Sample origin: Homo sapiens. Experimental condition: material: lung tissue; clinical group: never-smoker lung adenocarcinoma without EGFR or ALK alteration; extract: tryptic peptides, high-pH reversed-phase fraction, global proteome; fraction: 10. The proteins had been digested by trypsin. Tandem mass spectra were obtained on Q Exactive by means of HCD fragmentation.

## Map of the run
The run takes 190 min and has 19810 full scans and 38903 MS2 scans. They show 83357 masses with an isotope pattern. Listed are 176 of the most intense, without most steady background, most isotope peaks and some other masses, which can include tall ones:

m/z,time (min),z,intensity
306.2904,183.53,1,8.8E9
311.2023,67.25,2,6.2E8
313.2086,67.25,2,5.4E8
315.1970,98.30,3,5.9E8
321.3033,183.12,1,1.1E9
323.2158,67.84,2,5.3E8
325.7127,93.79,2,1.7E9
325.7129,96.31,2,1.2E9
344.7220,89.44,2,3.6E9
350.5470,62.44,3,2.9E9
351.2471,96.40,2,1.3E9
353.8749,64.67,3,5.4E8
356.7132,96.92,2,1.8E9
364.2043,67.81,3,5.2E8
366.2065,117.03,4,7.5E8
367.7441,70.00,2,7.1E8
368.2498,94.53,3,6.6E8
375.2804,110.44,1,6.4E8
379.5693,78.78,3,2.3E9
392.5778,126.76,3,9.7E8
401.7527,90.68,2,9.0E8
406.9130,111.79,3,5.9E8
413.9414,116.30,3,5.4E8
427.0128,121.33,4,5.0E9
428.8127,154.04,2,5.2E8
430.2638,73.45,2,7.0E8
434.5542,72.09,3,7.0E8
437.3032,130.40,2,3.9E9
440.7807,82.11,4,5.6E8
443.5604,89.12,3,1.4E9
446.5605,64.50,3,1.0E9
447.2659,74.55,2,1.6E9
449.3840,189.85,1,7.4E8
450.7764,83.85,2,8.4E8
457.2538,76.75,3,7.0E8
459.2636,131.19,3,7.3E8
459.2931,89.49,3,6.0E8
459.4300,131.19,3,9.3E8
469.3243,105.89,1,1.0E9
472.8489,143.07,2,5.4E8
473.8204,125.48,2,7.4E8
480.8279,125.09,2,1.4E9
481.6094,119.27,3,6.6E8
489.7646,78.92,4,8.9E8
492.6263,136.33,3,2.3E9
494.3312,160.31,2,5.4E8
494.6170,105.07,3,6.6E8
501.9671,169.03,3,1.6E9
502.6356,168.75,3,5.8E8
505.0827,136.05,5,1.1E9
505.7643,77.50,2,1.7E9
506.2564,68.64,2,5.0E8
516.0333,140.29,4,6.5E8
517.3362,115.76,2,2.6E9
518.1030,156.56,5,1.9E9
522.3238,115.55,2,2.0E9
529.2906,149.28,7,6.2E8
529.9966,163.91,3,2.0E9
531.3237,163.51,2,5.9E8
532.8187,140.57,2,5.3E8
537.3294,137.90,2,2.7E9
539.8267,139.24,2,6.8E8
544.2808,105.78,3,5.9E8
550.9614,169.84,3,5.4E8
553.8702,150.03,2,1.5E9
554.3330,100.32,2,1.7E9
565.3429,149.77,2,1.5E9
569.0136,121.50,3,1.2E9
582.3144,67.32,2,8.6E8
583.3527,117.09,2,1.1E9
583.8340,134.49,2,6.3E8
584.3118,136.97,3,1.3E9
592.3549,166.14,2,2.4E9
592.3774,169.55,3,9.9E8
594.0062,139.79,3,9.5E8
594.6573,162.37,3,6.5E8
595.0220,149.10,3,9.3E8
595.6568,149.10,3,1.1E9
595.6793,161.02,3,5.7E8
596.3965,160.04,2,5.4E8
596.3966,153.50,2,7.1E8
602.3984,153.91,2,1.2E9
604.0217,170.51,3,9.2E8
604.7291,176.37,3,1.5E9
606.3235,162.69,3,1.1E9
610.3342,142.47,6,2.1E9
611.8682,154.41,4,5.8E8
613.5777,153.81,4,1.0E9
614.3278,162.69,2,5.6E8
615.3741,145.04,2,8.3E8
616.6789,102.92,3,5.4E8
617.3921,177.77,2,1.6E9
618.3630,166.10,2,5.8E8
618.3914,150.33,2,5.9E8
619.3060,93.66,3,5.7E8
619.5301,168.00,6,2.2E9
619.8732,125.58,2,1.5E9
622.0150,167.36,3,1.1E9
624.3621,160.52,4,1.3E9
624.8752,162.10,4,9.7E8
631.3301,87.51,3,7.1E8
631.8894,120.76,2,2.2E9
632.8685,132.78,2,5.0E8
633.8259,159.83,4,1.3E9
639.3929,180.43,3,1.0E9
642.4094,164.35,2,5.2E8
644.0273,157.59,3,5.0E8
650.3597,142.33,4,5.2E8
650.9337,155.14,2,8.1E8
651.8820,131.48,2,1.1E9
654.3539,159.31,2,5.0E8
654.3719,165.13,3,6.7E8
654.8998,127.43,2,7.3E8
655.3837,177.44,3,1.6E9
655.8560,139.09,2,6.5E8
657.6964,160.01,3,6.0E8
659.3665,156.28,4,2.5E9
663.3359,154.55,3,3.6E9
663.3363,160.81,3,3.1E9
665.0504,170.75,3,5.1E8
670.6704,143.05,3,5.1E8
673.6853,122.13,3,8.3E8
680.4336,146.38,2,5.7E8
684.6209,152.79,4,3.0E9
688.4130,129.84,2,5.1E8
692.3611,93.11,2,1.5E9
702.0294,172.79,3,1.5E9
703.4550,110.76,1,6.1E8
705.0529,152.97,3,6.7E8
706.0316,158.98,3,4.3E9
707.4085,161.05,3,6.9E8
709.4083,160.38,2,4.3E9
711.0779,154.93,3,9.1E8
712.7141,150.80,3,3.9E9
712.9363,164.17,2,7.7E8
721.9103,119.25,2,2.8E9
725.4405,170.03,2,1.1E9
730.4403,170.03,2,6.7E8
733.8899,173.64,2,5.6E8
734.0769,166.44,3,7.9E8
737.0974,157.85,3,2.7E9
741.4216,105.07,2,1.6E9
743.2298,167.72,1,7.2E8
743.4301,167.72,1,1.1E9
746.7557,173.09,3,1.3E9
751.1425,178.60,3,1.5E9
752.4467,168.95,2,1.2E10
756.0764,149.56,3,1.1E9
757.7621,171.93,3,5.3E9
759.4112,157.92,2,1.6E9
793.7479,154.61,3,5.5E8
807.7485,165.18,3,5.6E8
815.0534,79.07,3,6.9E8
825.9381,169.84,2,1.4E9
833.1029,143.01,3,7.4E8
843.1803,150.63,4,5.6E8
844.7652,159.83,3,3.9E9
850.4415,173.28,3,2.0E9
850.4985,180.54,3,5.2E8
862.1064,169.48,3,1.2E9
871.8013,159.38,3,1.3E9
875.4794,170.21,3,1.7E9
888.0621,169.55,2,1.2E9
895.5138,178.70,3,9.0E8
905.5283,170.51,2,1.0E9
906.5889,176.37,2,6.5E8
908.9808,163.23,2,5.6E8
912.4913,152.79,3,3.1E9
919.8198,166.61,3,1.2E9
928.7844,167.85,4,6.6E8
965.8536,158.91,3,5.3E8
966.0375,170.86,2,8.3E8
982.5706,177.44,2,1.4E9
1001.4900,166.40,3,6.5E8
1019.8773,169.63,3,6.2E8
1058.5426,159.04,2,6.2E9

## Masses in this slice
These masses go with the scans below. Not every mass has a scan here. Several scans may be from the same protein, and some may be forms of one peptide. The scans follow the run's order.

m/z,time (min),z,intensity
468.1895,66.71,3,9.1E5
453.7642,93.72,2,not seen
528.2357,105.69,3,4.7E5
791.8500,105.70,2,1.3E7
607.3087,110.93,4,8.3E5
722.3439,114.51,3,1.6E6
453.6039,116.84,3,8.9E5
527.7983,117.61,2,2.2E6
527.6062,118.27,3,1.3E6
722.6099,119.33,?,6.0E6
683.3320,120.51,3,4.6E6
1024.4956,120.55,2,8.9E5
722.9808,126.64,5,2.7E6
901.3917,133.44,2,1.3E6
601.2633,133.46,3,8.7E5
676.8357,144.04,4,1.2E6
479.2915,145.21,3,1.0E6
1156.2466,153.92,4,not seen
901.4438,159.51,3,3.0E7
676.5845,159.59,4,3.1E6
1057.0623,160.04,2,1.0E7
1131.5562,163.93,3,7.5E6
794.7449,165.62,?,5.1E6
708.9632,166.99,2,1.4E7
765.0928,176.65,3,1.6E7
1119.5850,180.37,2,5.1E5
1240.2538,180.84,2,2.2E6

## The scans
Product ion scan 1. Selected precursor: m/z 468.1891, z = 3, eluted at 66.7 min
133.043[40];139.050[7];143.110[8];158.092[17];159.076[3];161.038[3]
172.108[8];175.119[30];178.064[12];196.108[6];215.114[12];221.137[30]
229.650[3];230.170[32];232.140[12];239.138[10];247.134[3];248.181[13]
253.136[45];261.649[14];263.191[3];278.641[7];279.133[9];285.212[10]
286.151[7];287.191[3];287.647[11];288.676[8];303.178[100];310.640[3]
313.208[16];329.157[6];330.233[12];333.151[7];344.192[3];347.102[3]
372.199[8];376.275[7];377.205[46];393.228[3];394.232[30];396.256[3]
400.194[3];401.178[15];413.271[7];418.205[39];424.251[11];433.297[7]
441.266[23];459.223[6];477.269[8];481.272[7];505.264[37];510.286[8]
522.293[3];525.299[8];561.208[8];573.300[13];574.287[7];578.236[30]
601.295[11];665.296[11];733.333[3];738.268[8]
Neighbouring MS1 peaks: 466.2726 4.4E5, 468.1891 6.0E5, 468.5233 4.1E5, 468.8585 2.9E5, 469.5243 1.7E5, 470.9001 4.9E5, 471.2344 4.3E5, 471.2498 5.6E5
Peak labels:
* 175.119 = y1 +R
* 232.140 = y2 +G
* 303.178 = y3 +A
* 418.205 = y4 +D
* 578.236 = y5 +C[Carbamidomethyl]
* 738.268 = y6 +C[Carbamidomethyl]
* 377.205 = b1 +[TMT6plex]-M[Oxidation]
* 505.264 = b2 +Q
* 665.296 = b3 +C[Carbamidomethyl]
* 158.092 = y1-NH3
* 215.114 = y2-NH3
* 286.151 = y3-NH3
* 400.194 = y4-H2O
* 401.178 = y4-NH3
* 561.208 = y5-NH3
* 441.266 = b2-CH4SO
* 601.295 = b3-CH4SO
* 477.269 = a2
* 347.102 = C[Carbamidomethyl]DA internal
* 133.043 = imm. C(cam)
* 230.170 = whole tag
Putative IDs:
1. [TMT6plex]-M[Oxidation]QC[Carbamidomethyl]C[Carbamidomethyl]C[Carbamidomethyl]DAGR: secure
Source protein: Fibrillin-1 (FBN1, P35555)

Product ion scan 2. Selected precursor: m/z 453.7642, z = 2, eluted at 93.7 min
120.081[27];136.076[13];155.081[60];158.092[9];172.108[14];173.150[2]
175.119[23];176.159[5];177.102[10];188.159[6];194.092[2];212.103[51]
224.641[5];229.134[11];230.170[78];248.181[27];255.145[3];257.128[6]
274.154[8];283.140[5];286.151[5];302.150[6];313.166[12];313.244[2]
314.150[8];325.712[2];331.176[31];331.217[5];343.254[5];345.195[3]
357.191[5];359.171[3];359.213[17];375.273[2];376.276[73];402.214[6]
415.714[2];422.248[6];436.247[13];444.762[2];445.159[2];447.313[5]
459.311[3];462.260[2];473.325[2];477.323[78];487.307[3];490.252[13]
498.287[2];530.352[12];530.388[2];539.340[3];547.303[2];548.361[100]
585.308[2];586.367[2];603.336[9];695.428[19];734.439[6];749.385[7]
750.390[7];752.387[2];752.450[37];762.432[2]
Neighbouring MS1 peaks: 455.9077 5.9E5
Peak labels:
* 376.276 = y1 +K[TMT6plex]
* 477.323 = y2 +T
* 548.361 = y3 +A
* 695.428 = y4 +F
* 752.450 = y5 +G
* 155.081 = b2 +GP
* 212.103 = b3 +G
* 359.171 = b4 +F
* 459.311 = y2-H2O
* 530.352 = y3-H2O
* 734.439 = y5-H2O
* 194.092 = b3-H2O
* 331.176 = a4
* 444.762 = precursor-H2O^2
* 302.150 = PGF internal
* 120.081 = imm. F
* 230.170 = whole tag
Putative IDs:
1. GPGFATK[TMT6plex]: secure
Source protein: Fibrillin-1 (FBN1, P35555)

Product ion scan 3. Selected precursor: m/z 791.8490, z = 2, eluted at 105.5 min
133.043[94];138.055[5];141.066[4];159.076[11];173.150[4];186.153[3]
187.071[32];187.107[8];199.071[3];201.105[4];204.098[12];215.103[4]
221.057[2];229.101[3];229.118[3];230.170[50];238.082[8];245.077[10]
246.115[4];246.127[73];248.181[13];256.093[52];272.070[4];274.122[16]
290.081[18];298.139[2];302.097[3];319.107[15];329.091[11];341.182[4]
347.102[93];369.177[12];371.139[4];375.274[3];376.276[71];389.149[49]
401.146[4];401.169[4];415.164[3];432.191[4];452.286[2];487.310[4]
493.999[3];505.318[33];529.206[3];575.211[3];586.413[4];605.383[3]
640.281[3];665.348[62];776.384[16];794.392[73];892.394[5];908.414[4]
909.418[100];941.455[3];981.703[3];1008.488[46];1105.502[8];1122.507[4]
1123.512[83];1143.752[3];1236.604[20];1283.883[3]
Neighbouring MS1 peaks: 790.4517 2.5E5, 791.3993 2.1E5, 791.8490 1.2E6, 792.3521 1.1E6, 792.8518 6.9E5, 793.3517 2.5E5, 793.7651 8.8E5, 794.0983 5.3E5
Peak labels:
* 376.276 = y1 +K[TMT6plex]
* 505.318 = y2 +E
* 665.348 = y3 +C[Carbamidomethyl]
* 794.392 = y4 +E
* 909.418 = y5 +D
* 1008.488 = y6 +V
* 1123.512 = y7 +D
* 1236.604 = y8 +I
* 187.071 = b2 +GE
* 347.102 = b3 +C[Carbamidomethyl]
* 575.211 = b5 +ID
* 487.310 = y2-H2O
* 776.384 = y4-H2O
* 892.394 = y5-NH3
* 1105.502 = y7-H2O
* 329.091 = b3-H2O
* 159.076 = a2
* 319.107 = a3
* 187.107 = DV-CO internal
* 215.103 = DV internal
* 229.118 = ID internal
* 245.077 = DE internal
* 246.127 = C[Carbamidomethyl]I-CO internal
* 272.070 = EC[Carbamidomethyl]-H2O internal
* 274.122 = C[Carbamidomethyl]I internal
* 290.081 = EC[Carbamidomethyl] internal
* 389.149 = C[Carbamidomethyl]ID internal
* 133.043 = imm. C(cam)
* 230.170 = whole tag
Putative IDs:
1. GEC[Carbamidomethyl]IDVDEC[Carbamidomethyl]EK[TMT6plex]: secure
Source protein: Fibrillin-1 (FBN1, P35555)

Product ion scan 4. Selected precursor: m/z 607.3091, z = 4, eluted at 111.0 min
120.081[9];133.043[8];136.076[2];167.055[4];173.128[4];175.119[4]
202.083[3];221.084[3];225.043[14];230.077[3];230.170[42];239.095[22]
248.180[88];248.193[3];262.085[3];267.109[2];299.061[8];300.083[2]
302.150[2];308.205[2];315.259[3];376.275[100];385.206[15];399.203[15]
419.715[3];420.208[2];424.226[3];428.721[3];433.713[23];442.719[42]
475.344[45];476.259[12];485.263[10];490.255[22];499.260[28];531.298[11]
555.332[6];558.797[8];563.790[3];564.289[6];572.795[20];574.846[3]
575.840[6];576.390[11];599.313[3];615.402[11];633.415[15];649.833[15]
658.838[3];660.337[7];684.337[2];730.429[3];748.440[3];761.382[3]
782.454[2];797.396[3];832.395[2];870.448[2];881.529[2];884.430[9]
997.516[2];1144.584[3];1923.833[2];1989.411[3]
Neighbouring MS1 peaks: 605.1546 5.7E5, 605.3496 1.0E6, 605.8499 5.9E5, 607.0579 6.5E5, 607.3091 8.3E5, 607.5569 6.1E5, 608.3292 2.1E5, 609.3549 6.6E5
Peak labels:
* 376.275 = y1 +K[TMT6plex]
* 475.344 = y2 +V
* 576.390 = y3 +T
* 633.415 = y4 +G
* 748.440 = y5 +D
* 531.298 = b3 +[TMT6plex]-VSD
* 660.337 = b4 +E
* 797.396 = b5 +H
* 399.203 = b5^2
* 884.430 = b6 +S
* 442.719 = b6^2
* 997.516 = b7 +L
* 499.260 = b7^2
* 1144.584 = b8 +F
* 572.795 = b8^2
* 658.838 = b10^2 +AT
* 615.402 = y4-H2O
* 308.205 = y4-H2O^2
* 730.429 = y5-H2O
* 433.713 = b6-H2O^2
* 490.255 = b7-H2O^2
* 563.790 = b8-H2O^2
* 599.313 = b9-H2O^2
* 649.833 = b10-H2O^2
* 202.083 = SN internal
* 230.077 = ND internal
* 262.085 = TC[Carbamidomethyl] internal
* 267.109 = EH internal
* 120.081 = imm. F
* 133.043 = imm. C(cam)
* 230.170 = whole tag
* 564.289 = b8-H2O^2 iso1
Putative IDs:
1. [TMT6plex]-VSDEHSLFATC[Carbamidomethyl]SNDGTVK[TMT6plex] at M+1: secure
Source protein: Phosphoinositide 3-kinase regulatory subunit 4 (PIK3R4, Q99570)

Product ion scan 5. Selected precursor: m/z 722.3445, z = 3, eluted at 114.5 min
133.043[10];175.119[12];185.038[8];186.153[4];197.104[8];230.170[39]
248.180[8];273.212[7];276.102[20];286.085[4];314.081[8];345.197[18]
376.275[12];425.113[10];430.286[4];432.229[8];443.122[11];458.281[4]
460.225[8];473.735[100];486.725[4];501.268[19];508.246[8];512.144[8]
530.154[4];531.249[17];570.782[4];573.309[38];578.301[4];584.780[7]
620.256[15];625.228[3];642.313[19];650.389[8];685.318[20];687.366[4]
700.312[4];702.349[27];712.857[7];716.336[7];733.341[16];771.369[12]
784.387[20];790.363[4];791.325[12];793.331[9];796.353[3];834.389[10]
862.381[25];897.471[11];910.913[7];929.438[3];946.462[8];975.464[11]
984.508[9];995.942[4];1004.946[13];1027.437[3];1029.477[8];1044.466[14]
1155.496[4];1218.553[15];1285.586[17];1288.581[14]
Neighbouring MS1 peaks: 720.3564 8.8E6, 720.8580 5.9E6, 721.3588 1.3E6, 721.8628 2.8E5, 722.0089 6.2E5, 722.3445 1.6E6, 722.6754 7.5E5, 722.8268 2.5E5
Peak labels:
* 175.119 = y1 +R
* 460.225 = y4 +NNG
* 620.256 = y5 +C[Carbamidomethyl]
* 733.341 = y6 +I
* 946.462 = y8 +GR
* 473.735 = y8^2
* 531.249 = y9^2 +N[Deamidated]
* 796.353 = y13^2
* 345.197 = b1 +[TMT6plex]-D
* 458.281 = b2 +I
* 573.309 = b3 +D
* 702.349 = b4 +E
* 862.381 = b5 +C[Carbamidomethyl]
* 975.464 = b6 +L
* 1218.553 = b8 +QN[Deamidated]
* 716.336 = b10^2 +GR
* 929.438 = y8-NH3
* 1044.466 = y9-NH3
* 430.286 = a2
* 834.389 = a5
* 133.043 = imm. C(cam)
* 230.170 = whole tag
Putative IDs:
1. [TMT6plex]-DIDEC[Carbamidomethyl]LQN[Deamidated]GRIC[Carbamidomethyl]NNGR at M+1: probable
Source protein: Fibrillin-1 (FBN1, P35555)

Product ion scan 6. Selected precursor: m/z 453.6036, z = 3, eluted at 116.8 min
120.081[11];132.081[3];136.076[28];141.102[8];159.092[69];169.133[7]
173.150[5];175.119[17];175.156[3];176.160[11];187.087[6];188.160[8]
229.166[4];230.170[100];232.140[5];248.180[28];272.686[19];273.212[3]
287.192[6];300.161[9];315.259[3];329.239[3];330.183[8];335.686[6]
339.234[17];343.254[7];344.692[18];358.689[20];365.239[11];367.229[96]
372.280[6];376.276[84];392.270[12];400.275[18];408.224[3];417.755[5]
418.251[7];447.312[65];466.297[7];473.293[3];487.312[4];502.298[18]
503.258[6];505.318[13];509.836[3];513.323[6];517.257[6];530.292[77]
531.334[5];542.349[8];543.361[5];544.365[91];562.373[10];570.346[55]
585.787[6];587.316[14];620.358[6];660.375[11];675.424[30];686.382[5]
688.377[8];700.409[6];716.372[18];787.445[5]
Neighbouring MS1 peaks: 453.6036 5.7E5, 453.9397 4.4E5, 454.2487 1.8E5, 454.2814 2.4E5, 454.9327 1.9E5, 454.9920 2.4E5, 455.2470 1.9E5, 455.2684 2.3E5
Peak labels:
* 376.276 = y1 +K[TMT6plex]
* 447.312 = y2 +A
* 544.365 = y3 +P
* 272.686 = y3^2
* 367.229 = b1 +[TMT6plex]-H
* 530.292 = b2 +Y
* 716.372 = b3 +W
* 358.689 = b3^2
* 408.224 = b4^2 +V
* 339.234 = a1
* 502.298 = a2
* 688.377 = a3
* 136.076 = imm. Y
* 159.092 = imm. W
* 230.170 = whole tag
Putative IDs:
1. [TMT6plex]-HYWVPAK[TMT6plex]: secure
Source protein: Acyl-coenzyme A thioesterase 8 (ACOT8, O14734)

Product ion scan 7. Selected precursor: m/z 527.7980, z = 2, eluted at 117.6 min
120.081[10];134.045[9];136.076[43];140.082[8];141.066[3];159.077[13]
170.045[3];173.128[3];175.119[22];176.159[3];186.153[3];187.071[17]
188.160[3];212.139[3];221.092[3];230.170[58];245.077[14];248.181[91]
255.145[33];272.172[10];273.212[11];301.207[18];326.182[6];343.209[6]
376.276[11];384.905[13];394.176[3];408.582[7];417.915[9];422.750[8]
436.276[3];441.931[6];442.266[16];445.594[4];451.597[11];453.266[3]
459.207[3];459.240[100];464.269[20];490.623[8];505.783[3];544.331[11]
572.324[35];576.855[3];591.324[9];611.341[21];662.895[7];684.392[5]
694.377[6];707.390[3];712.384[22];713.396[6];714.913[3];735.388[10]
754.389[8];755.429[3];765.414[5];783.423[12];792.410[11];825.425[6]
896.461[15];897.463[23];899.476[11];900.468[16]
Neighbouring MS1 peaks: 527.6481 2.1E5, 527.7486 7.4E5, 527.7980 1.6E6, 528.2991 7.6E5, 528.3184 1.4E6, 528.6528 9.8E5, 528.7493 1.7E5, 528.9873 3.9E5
Peak labels:
* 175.119 = y1 +R
* 272.172 = y2 +P
* 343.209 = y3 +A
* 591.324 = y5 +FT
* 754.389 = y6 +Y
* 301.207 = b1 +[TMT6plex]-A
* 464.269 = b2 +Y
* 611.341 = b3 +F
* 712.384 = b4 +T
* 783.423 = b5 +A
* 255.145 = y2-NH3
* 326.182 = y3-NH3
* 694.377 = b4-H2O
* 765.414 = b5-H2O
* 273.212 = a1
* 436.276 = a2
* 684.392 = a4
* 755.429 = a5
* 120.081 = imm. F
* 136.076 = imm. Y
* 230.170 = whole tag
Putative IDs:
1. [TMT6plex]-AYFTAPR: secure
Source protein: General transcription factor 3C polypeptide 2 (GTF3C2, Q8WUA4)

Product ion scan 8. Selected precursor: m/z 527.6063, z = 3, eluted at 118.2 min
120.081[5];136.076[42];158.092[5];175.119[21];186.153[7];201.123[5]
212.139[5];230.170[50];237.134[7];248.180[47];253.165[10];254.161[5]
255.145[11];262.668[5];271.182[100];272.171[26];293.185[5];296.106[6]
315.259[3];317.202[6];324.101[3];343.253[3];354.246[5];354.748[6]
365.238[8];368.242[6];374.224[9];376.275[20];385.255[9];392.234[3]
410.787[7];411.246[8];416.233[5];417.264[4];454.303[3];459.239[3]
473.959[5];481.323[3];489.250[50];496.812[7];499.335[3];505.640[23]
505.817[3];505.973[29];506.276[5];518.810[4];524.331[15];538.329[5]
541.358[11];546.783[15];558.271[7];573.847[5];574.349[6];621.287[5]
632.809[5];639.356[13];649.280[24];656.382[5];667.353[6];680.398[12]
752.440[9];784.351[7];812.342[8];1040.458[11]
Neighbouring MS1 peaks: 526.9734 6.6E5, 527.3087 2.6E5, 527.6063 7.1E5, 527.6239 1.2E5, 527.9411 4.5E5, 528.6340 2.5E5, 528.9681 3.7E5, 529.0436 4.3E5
Peak labels:
* 175.119 = y1 +R
* 272.171 = y2 +P
* 541.358 = y4 +IR
* 271.182 = y4^2
* 656.382 = y5 +D
* 546.783 = y8^2 +C[Carbamidomethyl]YL
* 632.809 = y10^2 +GN[Deamidated]
* 317.202 = b1 +[TMT6plex]-S
* 374.224 = b2 +G
* 489.250 = b3 +N[Deamidated]
* 649.280 = b4 +C[Carbamidomethyl]
* 812.342 = b5 +Y
* 1040.458 = b7 +LD
* 158.092 = y1-NH3
* 254.161 = y2-H2O
* 255.145 = y2-NH3
* 411.246 = y3-NH3
* 524.331 = y4-NH3
* 262.668 = y4-NH3^2
* 639.356 = y5-NH3
* 752.440 = y6-NH3
* 621.287 = a4
* 784.351 = a5
* 296.106 = C[Carbamidomethyl]Y-CO internal
* 324.101 = C[Carbamidomethyl]Y internal
* 136.076 = imm. Y
* 230.170 = whole tag
Putative IDs:
1. [TMT6plex]-SGN[Deamidated]C[Carbamidomethyl]YLDIRPR: secure
Source protein: Fibrillin-1 (FBN1, P35555)

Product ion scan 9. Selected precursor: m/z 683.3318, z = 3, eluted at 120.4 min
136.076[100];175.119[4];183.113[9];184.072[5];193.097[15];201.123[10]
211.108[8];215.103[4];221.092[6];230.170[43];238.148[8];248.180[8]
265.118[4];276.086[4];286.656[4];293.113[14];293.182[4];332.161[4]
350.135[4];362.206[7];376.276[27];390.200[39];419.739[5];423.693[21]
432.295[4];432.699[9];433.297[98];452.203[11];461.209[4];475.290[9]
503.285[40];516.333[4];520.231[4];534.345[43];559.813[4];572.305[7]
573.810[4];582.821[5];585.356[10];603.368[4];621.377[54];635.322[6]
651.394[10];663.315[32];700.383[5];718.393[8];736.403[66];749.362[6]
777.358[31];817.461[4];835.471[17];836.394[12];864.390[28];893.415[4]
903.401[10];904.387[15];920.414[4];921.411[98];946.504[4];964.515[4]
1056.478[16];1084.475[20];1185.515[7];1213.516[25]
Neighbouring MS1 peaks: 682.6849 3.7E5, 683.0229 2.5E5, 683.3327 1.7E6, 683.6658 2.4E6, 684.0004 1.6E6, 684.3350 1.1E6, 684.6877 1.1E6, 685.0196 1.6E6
Peak labels:
* 376.276 = y1 +K[TMT6plex]
* 433.297 = y2 +G
* 534.345 = y3 +T
* 621.377 = y4 +S
* 736.403 = y5 +D
* 835.471 = y6 +V
* 964.515 = y7 +E
* 390.200 = b1 +[TMT6plex]-C[Carbamidomethyl]
* 503.285 = b2 +I
* 663.315 = b3 +C[Carbamidomethyl]
* 777.358 = b4 +N
* 864.390 = b5 +S
* 921.411 = b6 +G
* 1084.475 = b7 +Y
* 1213.516 = b8 +E
* 516.333 = y3-H2O
* 603.368 = y4-H2O
* 718.393 = y5-H2O
* 817.461 = y6-H2O
* 946.504 = y7-H2O
* 903.401 = b6-H2O
* 904.387 = b6-NH3
* 362.206 = a1
* 475.290 = a2
* 635.322 = a3
* 749.362 = a4
* 836.394 = a5
* 893.415 = a6
* 1056.478 = a7
* 1185.515 = a8
* 193.097 = GY-CO internal
* 215.103 = VD internal
* 221.092 = GY internal
* 265.118 = YE-CO internal
* 293.113 = YE internal
* 350.135 = GYE internal
* 136.076 = imm. Y
* 230.170 = whole tag
Putative IDs:
1. [TMT6plex]-C[Carbamidomethyl]IC[Carbamidomethyl]NSGYEVDSTGK[TMT6plex]: secure
Source protein: Fibrillin-1 (FBN1, P35555)

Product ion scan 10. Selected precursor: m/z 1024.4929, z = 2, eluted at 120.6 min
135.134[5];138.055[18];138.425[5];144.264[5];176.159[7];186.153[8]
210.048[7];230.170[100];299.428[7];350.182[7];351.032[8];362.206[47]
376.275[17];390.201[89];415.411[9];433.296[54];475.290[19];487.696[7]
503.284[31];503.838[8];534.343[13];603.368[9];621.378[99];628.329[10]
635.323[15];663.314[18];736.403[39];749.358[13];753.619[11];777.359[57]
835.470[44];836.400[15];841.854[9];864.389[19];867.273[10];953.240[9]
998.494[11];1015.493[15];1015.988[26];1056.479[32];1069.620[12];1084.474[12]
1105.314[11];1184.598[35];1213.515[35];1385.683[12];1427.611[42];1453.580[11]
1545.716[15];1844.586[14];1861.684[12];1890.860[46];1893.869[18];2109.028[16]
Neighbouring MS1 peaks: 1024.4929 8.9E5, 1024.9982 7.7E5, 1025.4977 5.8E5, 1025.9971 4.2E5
Same neutral mass as scan 9, at another charge and at about the same time. Shared peaks include scan 9's b7, b8, y1, y2, y3, y4, y5 and y6.
Peak labels:
* 376.275 = y1 +K[TMT6plex]
* 433.296 = y2 +G
* 534.343 = y3 +T
* 621.378 = y4 +S
* 736.403 = y5 +D
* 835.470 = y6 +V
* 1184.598 = y9 +GYE
* 1385.683 = y11 +NS
* 1545.716 = y12 +C[Carbamidomethyl]
* 390.201 = b1 +[TMT6plex]-C[Carbamidomethyl]
* 503.284 = b2 +I
* 663.314 = b3 +C[Carbamidomethyl]
* 777.359 = b4 +N
* 864.389 = b5 +S
* 1084.474 = b7 +GY
* 1213.515 = b8 +E
* 1427.611 = b10 +VD
* 603.368 = y4-H2O
* 362.206 = a1
* 475.290 = a2
* 635.323 = a3
* 749.358 = a4
* 836.400 = a5
* 1056.479 = a7
* 1015.493 = precursor-H2O^2
* 1015.988 = precursor-NH3^2
* 230.170 = whole tag
Putative IDs:
1. [TMT6plex]-C[Carbamidomethyl]IC[Carbamidomethyl]NSGYEVDSTGK[TMT6plex]: secure
Source protein: Fibrillin-1 (FBN1, P35555)

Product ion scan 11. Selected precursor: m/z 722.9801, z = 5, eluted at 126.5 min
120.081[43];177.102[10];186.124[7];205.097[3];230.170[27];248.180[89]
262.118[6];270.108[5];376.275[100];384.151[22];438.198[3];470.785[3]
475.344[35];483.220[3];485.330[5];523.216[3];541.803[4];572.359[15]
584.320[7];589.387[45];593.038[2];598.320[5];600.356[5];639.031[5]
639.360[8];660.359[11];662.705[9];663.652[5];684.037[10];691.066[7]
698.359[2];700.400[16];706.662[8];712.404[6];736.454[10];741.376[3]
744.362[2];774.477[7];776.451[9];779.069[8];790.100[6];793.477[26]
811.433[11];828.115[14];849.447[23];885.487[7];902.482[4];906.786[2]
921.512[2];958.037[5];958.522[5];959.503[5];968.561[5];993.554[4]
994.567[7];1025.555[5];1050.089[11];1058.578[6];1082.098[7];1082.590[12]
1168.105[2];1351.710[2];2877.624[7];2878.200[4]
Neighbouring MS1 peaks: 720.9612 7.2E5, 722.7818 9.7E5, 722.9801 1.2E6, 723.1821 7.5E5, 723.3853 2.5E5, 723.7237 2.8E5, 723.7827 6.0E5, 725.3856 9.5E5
Peak labels: nothing assigned
Putative IDs: not identified

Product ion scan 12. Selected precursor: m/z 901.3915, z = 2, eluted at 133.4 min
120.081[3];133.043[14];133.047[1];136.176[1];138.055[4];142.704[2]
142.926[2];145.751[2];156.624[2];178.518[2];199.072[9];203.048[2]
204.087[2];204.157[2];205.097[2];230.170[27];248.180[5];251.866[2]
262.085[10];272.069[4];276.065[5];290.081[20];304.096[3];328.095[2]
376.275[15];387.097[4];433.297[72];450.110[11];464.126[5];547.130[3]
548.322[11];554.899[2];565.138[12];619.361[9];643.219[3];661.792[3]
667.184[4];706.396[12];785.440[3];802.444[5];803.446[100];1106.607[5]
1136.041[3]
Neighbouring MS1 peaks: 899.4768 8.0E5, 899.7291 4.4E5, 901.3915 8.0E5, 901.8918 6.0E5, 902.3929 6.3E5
Peak labels:
* 376.275 = y1 +K[TMT6plex]
* 433.297 = y2 +G
* 548.322 = y3 +D
* 619.361 = y4 +A
* 706.396 = y5 +S
* 803.446 = y6 +P
* 1106.607 = y9 +GFV
* 290.081 = b2 +C[Carbamidomethyl]E
* 450.110 = b3 +C[Carbamidomethyl]
* 565.138 = b4 +D
* 785.440 = y6-H2O
* 272.069 = b2-H2O
* 547.130 = b4-H2O
* 133.043 = a1
* 262.085 = a2
* 205.097 = GF internal
* 276.065 = C[Carbamidomethyl]D internal
* 304.096 = DMG internal
* 464.126 = C[Carbamidomethyl]DMG internal
* 120.081 = imm. F
* 230.170 = whole tag
Putative IDs:
1. C[Carbamidomethyl]EC[Carbamidomethyl]DMGFVPSADGK[TMT6plex]: secure
Source protein: Fibrillin-1 (FBN1, P35555)

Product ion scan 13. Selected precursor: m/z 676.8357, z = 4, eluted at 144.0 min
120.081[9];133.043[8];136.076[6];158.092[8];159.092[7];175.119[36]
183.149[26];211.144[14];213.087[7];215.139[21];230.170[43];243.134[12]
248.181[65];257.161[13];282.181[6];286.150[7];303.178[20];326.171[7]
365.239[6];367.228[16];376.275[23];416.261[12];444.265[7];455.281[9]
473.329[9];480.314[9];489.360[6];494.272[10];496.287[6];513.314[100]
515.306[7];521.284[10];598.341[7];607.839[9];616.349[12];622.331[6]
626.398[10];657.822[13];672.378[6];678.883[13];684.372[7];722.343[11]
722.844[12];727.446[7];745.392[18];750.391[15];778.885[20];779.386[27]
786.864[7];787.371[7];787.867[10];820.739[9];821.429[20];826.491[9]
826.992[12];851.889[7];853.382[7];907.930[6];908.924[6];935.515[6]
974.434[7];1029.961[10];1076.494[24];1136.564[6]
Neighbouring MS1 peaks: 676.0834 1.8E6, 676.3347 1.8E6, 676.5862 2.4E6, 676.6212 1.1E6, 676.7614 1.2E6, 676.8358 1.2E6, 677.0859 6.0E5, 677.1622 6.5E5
Peak labels:
* 175.119 = y1 +R
* 303.178 = y3 +AG
* 416.261 = y4 +I
* 513.314 = y5 +P
* 257.161 = y5^2
* 626.398 = y6 +L
* 727.446 = y7 +T
* 778.885 = b10^2
* 907.930 = b12^2 +EE
* 158.092 = y1-NH3
* 286.150 = y3-NH3
* 496.287 = y5-NH3
* 1029.961 = b14-NH3^2
* 282.181 = PIA internal
* 120.081 = imm. F
* 133.043 = imm. C(cam)
* 136.076 = imm. Y
* 230.170 = whole tag
* 779.386 = b10^2 iso1
Putative IDs:
1. [TMT6plex]-LETC[Carbamidomethyl]FLRYEDEEC[Carbamidomethyl]TLPIAGR at M+3: probable
Source protein: Fibrillin-1 (FBN1, P35555)

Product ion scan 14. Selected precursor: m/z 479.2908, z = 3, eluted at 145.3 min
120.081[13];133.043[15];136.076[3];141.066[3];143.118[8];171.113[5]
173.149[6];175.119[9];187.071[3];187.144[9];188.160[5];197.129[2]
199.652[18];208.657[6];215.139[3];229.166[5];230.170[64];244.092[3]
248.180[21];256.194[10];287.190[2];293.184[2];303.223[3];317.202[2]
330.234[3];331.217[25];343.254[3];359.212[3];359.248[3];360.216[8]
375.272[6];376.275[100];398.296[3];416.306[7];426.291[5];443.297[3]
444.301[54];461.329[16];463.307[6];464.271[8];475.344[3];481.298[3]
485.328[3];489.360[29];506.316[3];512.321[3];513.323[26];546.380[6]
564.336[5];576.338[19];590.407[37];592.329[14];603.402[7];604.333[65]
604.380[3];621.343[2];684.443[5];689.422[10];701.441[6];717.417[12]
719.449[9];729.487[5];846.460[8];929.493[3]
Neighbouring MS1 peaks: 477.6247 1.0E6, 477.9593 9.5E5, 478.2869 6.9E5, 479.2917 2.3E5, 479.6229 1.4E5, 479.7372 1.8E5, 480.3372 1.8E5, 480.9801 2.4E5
Peak labels:
* 376.275 = y1 +K[TMT6plex]
* 489.360 = y2 +I
* 590.407 = y3 +T
* 719.449 = y4 +E
* 331.217 = b1 +[TMT6plex]-T
* 444.301 = b2 +I
* 604.333 = b3 +C[Carbamidomethyl]
* 717.417 = b4 +I
* 846.460 = b5 +E
* 359.248 = y1-NH3
* 287.190 = y3-NH3^2
* 701.441 = y4-H2O
* 426.291 = b2-H2O
* 929.493 = b6-H2O
* 303.223 = a1
* 416.306 = a2
* 576.338 = a3
* 689.422 = a4
* 187.144 = TI-CO internal
* 197.129 = TI-H2O internal
* 215.139 = TI internal
* 133.043 = imm. C(cam)
* 230.170 = whole tag
Putative IDs:
1. [TMT6plex]-TIC[Carbamidomethyl]IETIK[TMT6plex]: secure
Source protein: Fibrillin-1 (FBN1, P35555)

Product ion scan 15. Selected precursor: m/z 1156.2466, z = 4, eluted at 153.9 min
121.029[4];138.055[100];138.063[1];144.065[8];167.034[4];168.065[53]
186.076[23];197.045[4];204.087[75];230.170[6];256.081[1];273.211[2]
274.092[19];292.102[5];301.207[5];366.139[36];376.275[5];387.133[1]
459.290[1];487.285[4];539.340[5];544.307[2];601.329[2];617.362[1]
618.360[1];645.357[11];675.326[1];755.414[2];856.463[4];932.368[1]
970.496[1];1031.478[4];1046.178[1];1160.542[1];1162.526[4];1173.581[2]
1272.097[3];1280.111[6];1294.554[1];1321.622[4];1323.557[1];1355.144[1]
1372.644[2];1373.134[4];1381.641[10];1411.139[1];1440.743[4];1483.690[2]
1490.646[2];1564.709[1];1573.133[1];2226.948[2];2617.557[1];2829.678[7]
Peak labels:
* 376.275 = y1 +K[TMT6plex]
* 539.340 = y2 +Y
* 755.414 = y4 +SE
* 856.463 = y5 +T
* 970.496 = y6 +N
* 301.207 = b1 +[TMT6plex]-A
* 487.285 = b2 +W
* 544.307 = b3 +G
* 645.357 = b4 +T
* 1031.478 = b7 +PC[Carbamidomethyl]E
* 1162.526 = b8 +M
* 1490.646 = b11 +C[Carbamidomethyl]PA
* 273.211 = a1
* 459.290 = a2
* 617.362 = a4
* 138.055 = HexNAc fragment oxonium
* 144.065 = HexNAc fragment oxonium
* 168.065 = HexNAc-2H2O oxonium
* 186.076 = HexNAc-H2O oxonium
* 204.087 = HexNAc oxonium
* 366.139 = HexHexNAc oxonium
* 1280.111 = Y0^2
* 1381.641 = Y1^2
* 387.133 = PC[Carbamidomethyl]E internal
* 230.170 = whole tag
Putative IDs:
1. [TMT6plex]-AWGTPC[Carbamidomethyl]EMC[Carbamidomethyl]PAVNTSEYK[TMT6plex], glycosylated (about 2061 Da of glycan, composition uncertain), taking the precursor as the M+2 isotope peak: probable
Source protein: Fibrillin-1 (FBN1, P35555)

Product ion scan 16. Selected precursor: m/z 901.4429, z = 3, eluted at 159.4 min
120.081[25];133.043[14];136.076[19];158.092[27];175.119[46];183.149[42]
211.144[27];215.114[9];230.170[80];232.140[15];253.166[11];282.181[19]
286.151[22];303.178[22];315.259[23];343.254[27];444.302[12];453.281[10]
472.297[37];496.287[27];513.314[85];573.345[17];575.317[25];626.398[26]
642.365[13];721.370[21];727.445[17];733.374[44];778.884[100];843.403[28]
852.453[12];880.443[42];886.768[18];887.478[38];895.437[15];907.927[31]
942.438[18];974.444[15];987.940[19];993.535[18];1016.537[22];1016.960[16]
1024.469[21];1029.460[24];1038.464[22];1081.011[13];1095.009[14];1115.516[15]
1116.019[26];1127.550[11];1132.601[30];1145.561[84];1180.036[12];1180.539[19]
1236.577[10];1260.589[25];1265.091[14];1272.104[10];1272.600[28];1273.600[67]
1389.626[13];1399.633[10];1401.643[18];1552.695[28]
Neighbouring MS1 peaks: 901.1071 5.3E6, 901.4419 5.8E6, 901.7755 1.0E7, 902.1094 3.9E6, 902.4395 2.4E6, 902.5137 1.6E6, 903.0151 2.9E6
Peak labels:
* 175.119 = y1 +R
* 232.140 = y2 +G
* 303.178 = y3 +A
* 513.314 = y5 +PI
* 626.398 = y6 +L
* 727.445 = y7 +T
* 887.478 = y8 +C[Carbamidomethyl]
* 1145.561 = y10 +EE
* 1260.589 = y11 +D
* 1389.626 = y12 +E
* 1552.695 = y13 +Y
* 1115.516 = y18^2
* 1180.036 = y19^2 +E
* 343.254 = b1 +[TMT6plex]-L
* 472.297 = b2 +E
* 573.345 = b3 +T
* 733.374 = b4 +C[Carbamidomethyl]
* 880.443 = b5 +F
* 993.535 = b6 +L
* 575.317 = b7^2 +R
* 721.370 = b9^2 +YE
* 778.884 = b10^2 +D
* 843.403 = b11^2 +E
* 907.927 = b12^2 +E
* 987.940 = b13^2 +C[Carbamidomethyl]
* 1038.464 = b14^2 +T
* 1095.009 = b15^2 +L
* 158.092 = y1-NH3
* 215.114 = y2-NH3
* 286.151 = y3-NH3
* 496.287 = y5-NH3
* 1127.550 = y10-H2O
* 1132.601 = b7-NH3
* 1029.460 = b14-H2O^2
* 315.259 = a1
* 444.302 = a2
* 852.453 = a5
* 895.437 = precursor-NH3^3
* 183.149 = LP-CO internal
* 211.144 = LP internal
* 282.181 = PIA internal
* 120.081 = imm. F
* 133.043 = imm. C(cam)
* 136.076 = imm. Y
* 230.170 = whole tag
* 1116.019 = y18^2 iso1
* 1180.539 = y19^2 iso1
Putative IDs:
1. [TMT6plex]-LETC[Carbamidomethyl]FLRYEDEEC[Carbamidomethyl]TLPIAGR at M+1: secure
Source protein: Fibrillin-1 (FBN1, P35555)

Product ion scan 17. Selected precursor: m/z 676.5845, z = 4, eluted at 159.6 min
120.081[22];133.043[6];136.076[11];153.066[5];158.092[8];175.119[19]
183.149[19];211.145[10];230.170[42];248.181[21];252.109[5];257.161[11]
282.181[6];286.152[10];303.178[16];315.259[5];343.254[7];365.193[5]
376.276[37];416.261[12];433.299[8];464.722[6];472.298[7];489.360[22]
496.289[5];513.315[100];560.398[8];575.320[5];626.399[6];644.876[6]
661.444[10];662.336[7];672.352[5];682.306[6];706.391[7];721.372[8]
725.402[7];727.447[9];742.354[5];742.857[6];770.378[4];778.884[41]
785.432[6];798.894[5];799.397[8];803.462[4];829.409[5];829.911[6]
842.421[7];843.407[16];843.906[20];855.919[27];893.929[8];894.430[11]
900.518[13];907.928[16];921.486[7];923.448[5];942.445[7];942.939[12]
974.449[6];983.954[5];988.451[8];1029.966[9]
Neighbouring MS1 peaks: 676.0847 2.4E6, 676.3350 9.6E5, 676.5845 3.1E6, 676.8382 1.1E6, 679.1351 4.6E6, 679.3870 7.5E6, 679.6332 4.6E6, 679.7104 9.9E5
Peak labels:
* 175.119 = y1 +R
* 303.178 = y3 +AG
* 416.261 = y4 +I
* 513.315 = y5 +P
* 257.161 = y5^2
* 626.399 = y6 +L
* 727.447 = y7 +T
* 343.254 = b1 +[TMT6plex]-L
* 472.298 = b2 +E
* 575.320 = b7^2
* 721.372 = b9^2 +YE
* 778.884 = b10^2 +D
* 843.407 = b11^2 +E
* 907.928 = b12^2 +E
* 158.092 = y1-NH3
* 286.152 = y3-NH3
* 496.289 = y5-NH3
* 770.378 = b10-NH3^2
* 315.259 = a1
* 183.149 = LP-CO internal
* 211.145 = LP internal
* 282.181 = PIA internal
* 120.081 = imm. F
* 133.043 = imm. C(cam)
* 136.076 = imm. Y
* 230.170 = whole tag
* 843.906 = b11^2 iso1
Putative IDs:
1. [TMT6plex]-LETC[Carbamidomethyl]FLRYEDEEC[Carbamidomethyl]TLPIAGR at M+2: secure
Source protein: Fibrillin-1 (FBN1, P35555)

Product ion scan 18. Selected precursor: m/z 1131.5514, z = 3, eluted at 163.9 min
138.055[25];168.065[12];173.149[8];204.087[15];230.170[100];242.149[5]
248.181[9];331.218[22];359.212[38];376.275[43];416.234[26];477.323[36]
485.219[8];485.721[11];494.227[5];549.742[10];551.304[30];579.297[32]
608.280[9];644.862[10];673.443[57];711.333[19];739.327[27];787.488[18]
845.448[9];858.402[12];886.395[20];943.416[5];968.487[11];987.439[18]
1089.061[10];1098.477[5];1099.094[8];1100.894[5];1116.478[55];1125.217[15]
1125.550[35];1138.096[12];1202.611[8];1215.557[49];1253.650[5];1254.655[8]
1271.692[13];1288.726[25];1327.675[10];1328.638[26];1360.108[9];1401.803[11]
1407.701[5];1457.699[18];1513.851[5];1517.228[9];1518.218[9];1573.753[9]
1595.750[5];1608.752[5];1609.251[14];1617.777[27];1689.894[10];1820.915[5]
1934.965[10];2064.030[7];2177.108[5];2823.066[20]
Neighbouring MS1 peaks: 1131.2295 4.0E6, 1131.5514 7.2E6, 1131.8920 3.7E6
Peak labels:
* 376.275 = y1 +K[TMT6plex]
* 477.323 = y2 +T
* 673.443 = y4 +PV
* 787.488 = y5 +N
* 1288.726 = y10
* 644.862 = y10^2
* 1401.803 = y11 +I
* 1689.894 = y13 +C[Carbamidomethyl]Q
* 845.448 = y13^2
* 1820.915 = y14 +M
* 968.487 = y15^2 +N[Deamidated]
* 2064.030 = y16 +Q
* 2177.108 = y17 +L
* 1089.061 = y17^2
* 1517.228 = y24^2
* 359.212 = b1 +[TMT6plex]-E
* 416.234 = b2 +G
* 579.297 = b3 +Y
* 739.327 = b4 +C[Carbamidomethyl]
* 886.395 = b5 +F
* 987.439 = b6 +T
* 1116.478 = b7 +E
* 1215.557 = b8 +V
* 1328.638 = b9 +L
* 1360.108 = b21^2
* 1271.692 = y10-NH3
* 1098.477 = b7-H2O
* 331.218 = a1
* 551.304 = a3
* 711.333 = a4
* 858.402 = a5
* 1125.217 = precursor-H2O^3
* 1125.550 = precursor-NH3^3
* 242.149 = LQ internal
* 230.170 = whole tag
Putative IDs:
1. [TMT6plex]-EGYC[Carbamidomethyl]FTEVLQN[Deamidated]MC[Carbamidomethyl]QIGSSNRNPVTK[TMT6plex] at M+1: uncertain
2. [TMT6plex]-EGYC[Carbamidomethyl]FTEVLQ[Deamidated]NMC[Carbamidomethyl]QIGSSNRNPVTK[TMT6plex] at M+1: outside chance
Source protein: Fibrillin-1 (FBN1, P35555)

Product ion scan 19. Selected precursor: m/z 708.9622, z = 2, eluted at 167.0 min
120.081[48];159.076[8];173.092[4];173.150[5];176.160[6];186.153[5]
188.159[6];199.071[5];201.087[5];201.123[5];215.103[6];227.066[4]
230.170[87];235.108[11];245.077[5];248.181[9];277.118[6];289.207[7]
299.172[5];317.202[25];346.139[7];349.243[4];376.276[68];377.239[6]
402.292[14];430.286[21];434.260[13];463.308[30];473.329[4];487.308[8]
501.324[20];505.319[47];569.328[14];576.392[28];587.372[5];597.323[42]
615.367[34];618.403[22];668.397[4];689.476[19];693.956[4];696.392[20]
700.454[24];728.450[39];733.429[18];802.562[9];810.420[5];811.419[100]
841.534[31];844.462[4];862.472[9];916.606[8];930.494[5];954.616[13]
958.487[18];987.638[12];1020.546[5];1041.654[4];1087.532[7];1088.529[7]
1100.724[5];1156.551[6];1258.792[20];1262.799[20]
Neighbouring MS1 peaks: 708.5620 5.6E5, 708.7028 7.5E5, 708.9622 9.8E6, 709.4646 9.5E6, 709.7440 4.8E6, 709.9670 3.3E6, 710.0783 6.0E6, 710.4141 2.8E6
Peak labels:
* 376.276 = y1 +K[TMT6plex]
* 463.308 = y2 +S
* 576.392 = y3 +L
* 689.476 = y4 +L
* 802.562 = y5 +L
* 916.606 = y6 +N
* 987.638 = y7 +A
* 1100.724 = y8 +L
* 317.202 = b1 +[TMT6plex]-S
* 430.286 = b2 +L
* 501.324 = b3 +A
* 615.367 = b4 +N
* 728.450 = b5 +L
* 841.534 = b6 +L
* 954.616 = b7 +L
* 1041.654 = b8 +S
* 289.207 = a1
* 402.292 = a2
* 473.329 = a3
* 587.372 = a4
* 700.454 = precursor-NH3^2
* 299.172 = LAN internal
* 230.170 = whole tag
Putative IDs:
1. [TMT6plex]-SLANLLLSK[TMT6plex]: secure
Source protein: Porphobilinogen deaminase (HMBS, P08397)

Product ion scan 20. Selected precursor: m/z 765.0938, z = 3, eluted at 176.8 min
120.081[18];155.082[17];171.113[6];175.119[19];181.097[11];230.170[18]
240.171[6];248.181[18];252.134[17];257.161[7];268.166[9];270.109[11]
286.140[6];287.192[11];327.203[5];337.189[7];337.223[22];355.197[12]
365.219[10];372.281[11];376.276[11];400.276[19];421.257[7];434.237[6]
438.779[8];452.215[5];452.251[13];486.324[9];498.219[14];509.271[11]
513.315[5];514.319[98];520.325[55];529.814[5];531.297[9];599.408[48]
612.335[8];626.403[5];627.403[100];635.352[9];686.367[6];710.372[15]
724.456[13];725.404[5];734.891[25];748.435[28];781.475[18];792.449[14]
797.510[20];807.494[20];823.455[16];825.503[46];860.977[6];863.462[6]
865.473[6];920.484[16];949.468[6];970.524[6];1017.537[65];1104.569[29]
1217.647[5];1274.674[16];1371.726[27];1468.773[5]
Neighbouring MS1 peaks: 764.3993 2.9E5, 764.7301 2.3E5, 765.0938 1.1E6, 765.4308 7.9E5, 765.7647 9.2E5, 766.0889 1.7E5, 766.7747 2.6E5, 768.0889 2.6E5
Peak labels:
* 175.119 = y1 +R
* 421.257 = y3 +FV
* 520.325 = y4 +V
* 635.352 = y5 +D
* 748.435 = y6 +L
* 863.462 = y7 +D
* 920.484 = y8 +G
* 1017.537 = y9 +P
* 509.271 = y9^2
* 1104.569 = y10 +S
* 1217.647 = y11 +L
* 1274.674 = y12 +G
* 1371.726 = y13 +P
* 686.367 = y13^2
* 1468.773 = y14 +P
* 734.891 = y14^2
* 287.192 = b1 +[TMT6plex]-G
* 400.276 = b2 +I
* 514.319 = b3 +N
* 627.403 = b4 +L
* 724.456 = b5 +P
* 825.503 = b6 +T
* 257.161 = y2-NH3
* 807.494 = b6-H2O
* 372.281 = a2
* 486.324 = a3
* 599.408 = a4
* 797.510 = a6
* 155.082 = PG internal
* 171.113 = GL internal
* 252.134 = PPG internal
* 268.166 = PGL internal
* 270.109 = PGD internal
* 286.140 = GDL internal
* 355.197 = PGLS internal
* 365.219 = PPGL internal
* 452.251 = PPGLS internal
* 498.219 = PGDLD internal
* 120.081 = imm. F
* 230.170 = whole tag
Putative IDs:
1. [TMT6plex]-GINLPTPPGLSPGDLDVFVR: secure
Source protein: Coiled-coil and C2 domain-containing protein 1A (CC2D1A, Q6P1N0)

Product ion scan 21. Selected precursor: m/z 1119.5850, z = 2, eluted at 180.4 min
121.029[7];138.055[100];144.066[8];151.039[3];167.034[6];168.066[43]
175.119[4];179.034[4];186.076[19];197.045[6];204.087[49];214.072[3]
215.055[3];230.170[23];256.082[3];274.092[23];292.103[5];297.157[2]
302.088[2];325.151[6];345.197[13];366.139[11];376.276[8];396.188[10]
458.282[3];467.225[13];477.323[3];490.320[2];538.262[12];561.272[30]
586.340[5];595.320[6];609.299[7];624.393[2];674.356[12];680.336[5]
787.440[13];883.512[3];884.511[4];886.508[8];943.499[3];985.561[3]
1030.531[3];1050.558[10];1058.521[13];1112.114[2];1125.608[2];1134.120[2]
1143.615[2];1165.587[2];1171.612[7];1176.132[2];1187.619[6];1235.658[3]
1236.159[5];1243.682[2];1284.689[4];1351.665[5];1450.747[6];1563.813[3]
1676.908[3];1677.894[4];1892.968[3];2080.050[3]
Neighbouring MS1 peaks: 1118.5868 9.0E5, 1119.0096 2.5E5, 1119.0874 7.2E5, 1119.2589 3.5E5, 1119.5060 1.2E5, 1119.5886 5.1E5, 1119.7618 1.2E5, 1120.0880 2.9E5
Peak labels:
* 175.119 = y1 +R
* 595.320 = y5
* 1050.558 = y9
* 1165.587 = y10 +D
* 1351.665 = y11 +W
* 1563.813 = y13 +IV
* 1676.908 = y14 +I
* 1892.968 = y16 +TD
* 345.197 = b1 +[TMT6plex]-D
* 561.272 = b3 +TD
* 674.356 = b4 +I
* 787.440 = b5 +I
* 886.508 = b6 +V
* 1187.619 = b8 +WD
* 230.170 = whole tag
Putative IDs:
1. [TMT6plex]-DTDIIVWDVINESGLYR at M+1: secure
Source protein: WD repeat-containing protein 3 (WDR3, Q9UNX4)

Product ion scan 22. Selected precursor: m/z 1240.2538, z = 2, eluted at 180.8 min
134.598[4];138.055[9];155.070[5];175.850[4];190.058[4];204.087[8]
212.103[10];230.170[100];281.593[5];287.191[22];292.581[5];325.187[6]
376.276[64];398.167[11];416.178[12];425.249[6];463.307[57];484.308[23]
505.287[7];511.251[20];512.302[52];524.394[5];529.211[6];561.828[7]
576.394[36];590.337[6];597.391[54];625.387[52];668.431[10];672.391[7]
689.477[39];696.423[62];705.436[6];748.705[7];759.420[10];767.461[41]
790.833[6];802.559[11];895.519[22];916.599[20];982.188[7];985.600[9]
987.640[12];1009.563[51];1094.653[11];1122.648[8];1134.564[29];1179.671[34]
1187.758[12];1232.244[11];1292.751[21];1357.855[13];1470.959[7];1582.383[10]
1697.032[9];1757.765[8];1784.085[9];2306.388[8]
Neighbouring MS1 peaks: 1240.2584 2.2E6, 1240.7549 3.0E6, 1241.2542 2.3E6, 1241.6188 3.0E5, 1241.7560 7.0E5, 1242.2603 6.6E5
Against scan 19, this peptide measures about 1062.58 Da heavier. Recurring here: that scan's y1, y2, y3, y4, y5, y6 and y7.
Peak labels:
* 376.276 = y1 +K[TMT6plex]
* 463.307 = y2 +S
* 576.394 = y3 +L
* 689.477 = y4 +L
* 802.559 = y5 +L
* 916.599 = y6 +N
* 987.640 = y7 +A
* 1187.758 = y9 +SL
* 1357.855 = y11 +GI
* 1784.085 = y15
* 287.191 = b1 +[TMT6plex]-G
* 512.302 = b3 +PQ
* 625.387 = b4 +L
* 696.423 = b5 +A
* 767.461 = b6 +A
* 895.519 = b7 +Q
* 1009.563 = b8 +N
* 1122.648 = b9 +L
* 1179.671 = b10 +G
* 1292.751 = b11 +I
* 484.308 = a3
* 597.391 = a4
* 668.431 = a5
* 1094.653 = a9
* 230.170 = whole tag
Putative IDs:
1. [TMT6plex]-GPQLAAQNLGISLANLLLSK[TMT6plex]: secure
Source protein: Porphobilinogen deaminase (HMBS, P08397)

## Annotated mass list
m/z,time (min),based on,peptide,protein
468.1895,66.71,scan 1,[TMT6plex]-M[Oxidation]QC[Carbamidomethyl]C[Carbamidomethyl]C[Carbamidomethyl]DAGR,FBN1
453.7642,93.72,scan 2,GPGFATK[TMT6plex],FBN1
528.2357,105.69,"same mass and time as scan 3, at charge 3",GEC[Carbamidomethyl]IDVDEC[Carbamidomethyl]EK[TMT6plex],FBN1
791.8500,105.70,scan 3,GEC[Carbamidomethyl]IDVDEC[Carbamidomethyl]EK[TMT6plex],FBN1
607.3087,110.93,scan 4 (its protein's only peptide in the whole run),[TMT6plex]-VSDEHSLFATC[Carbamidomethyl]SNDGTVK[TMT6plex] at M+1,PIK3R4 (rests on one peptide)
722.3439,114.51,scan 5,[TMT6plex]-DIDEC[Carbamidomethyl]LQN[Deamidated]GRIC[Carbamidomethyl]NNGR at M+1,FBN1
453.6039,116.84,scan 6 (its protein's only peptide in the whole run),[TMT6plex]-HYWVPAK[TMT6plex],ACOT8 (rests on one peptide)
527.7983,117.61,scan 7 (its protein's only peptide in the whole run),[TMT6plex]-AYFTAPR,GTF3C2 (rests on one peptide)
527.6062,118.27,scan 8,[TMT6plex]-SGN[Deamidated]C[Carbamidomethyl]YLDIRPR,FBN1
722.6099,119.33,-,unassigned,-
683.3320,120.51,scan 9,[TMT6plex]-C[Carbamidomethyl]IC[Carbamidomethyl]NSGYEVDSTGK[TMT6plex],FBN1
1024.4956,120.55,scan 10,[TMT6plex]-C[Carbamidomethyl]IC[Carbamidomethyl]NSGYEVDSTGK[TMT6plex],FBN1
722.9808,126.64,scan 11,unassigned,-
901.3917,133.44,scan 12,C[Carbamidomethyl]EC[Carbamidomethyl]DMGFVPSADGK[TMT6plex],FBN1
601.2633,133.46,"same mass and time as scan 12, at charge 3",C[Carbamidomethyl]EC[Carbamidomethyl]DMGFVPSADGK[TMT6plex],FBN1
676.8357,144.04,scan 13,[TMT6plex]-LETC[Carbamidomethyl]FLRYEDEEC[Carbamidomethyl]TLPIAGR at M+3,FBN1
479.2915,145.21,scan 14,[TMT6plex]-TIC[Carbamidomethyl]IETIK[TMT6plex],FBN1
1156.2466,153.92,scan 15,"[TMT6plex]-AWGTPC[Carbamidomethyl]EMC[Carbamidomethyl]PAVNTSEYK[TMT6plex] plus an N-glycan near 2061 Da; its composition is open, taking the precursor as the M+2 isotope peak",FBN1
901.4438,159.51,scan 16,[TMT6plex]-LETC[Carbamidomethyl]FLRYEDEEC[Carbamidomethyl]TLPIAGR at M+1,FBN1
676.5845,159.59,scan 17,[TMT6plex]-LETC[Carbamidomethyl]FLRYEDEEC[Carbamidomethyl]TLPIAGR at M+2,FBN1
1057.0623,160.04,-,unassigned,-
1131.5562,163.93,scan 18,[TMT6plex]-EGYC[Carbamidomethyl]FTEVLQN[Deamidated]MC[Carbamidomethyl]QIGSSNRNPVTK[TMT6plex] at M+1 (uncertain),FBN1
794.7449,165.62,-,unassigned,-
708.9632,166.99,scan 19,[TMT6plex]-SLANLLLSK[TMT6plex],HMBS
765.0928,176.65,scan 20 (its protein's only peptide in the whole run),[TMT6plex]-GINLPTPPGLSPGDLDVFVR,CC2D1A (rests on one peptide)
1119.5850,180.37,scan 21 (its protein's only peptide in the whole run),[TMT6plex]-DTDIIVWDVINESGLYR at M+1,WDR3 (rests on one peptide)
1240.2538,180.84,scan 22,[TMT6plex]-GPQLAAQNLGISLANLLLSK[TMT6plex],HMBS

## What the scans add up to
- Scans 1, 2, 3, 5, 8, 9, 10, 12, 13, 14, 15, 16, 17 and 18: 11 peptides of Fibrillin-1 (FBN1, P35555). These scans cover residues 356-364, 486-496, 530-545, 748-761, 843-850, 955-974, 1011-1017, 1429-1442, 1531-1541, 1569-1586 and 2336-2360 of its 2871 residues.
- Scans 19 and 22: 2 peptides of Porphobilinogen deaminase (HMBS, P08397). These scans cover residues 326-345 of its 361 residues.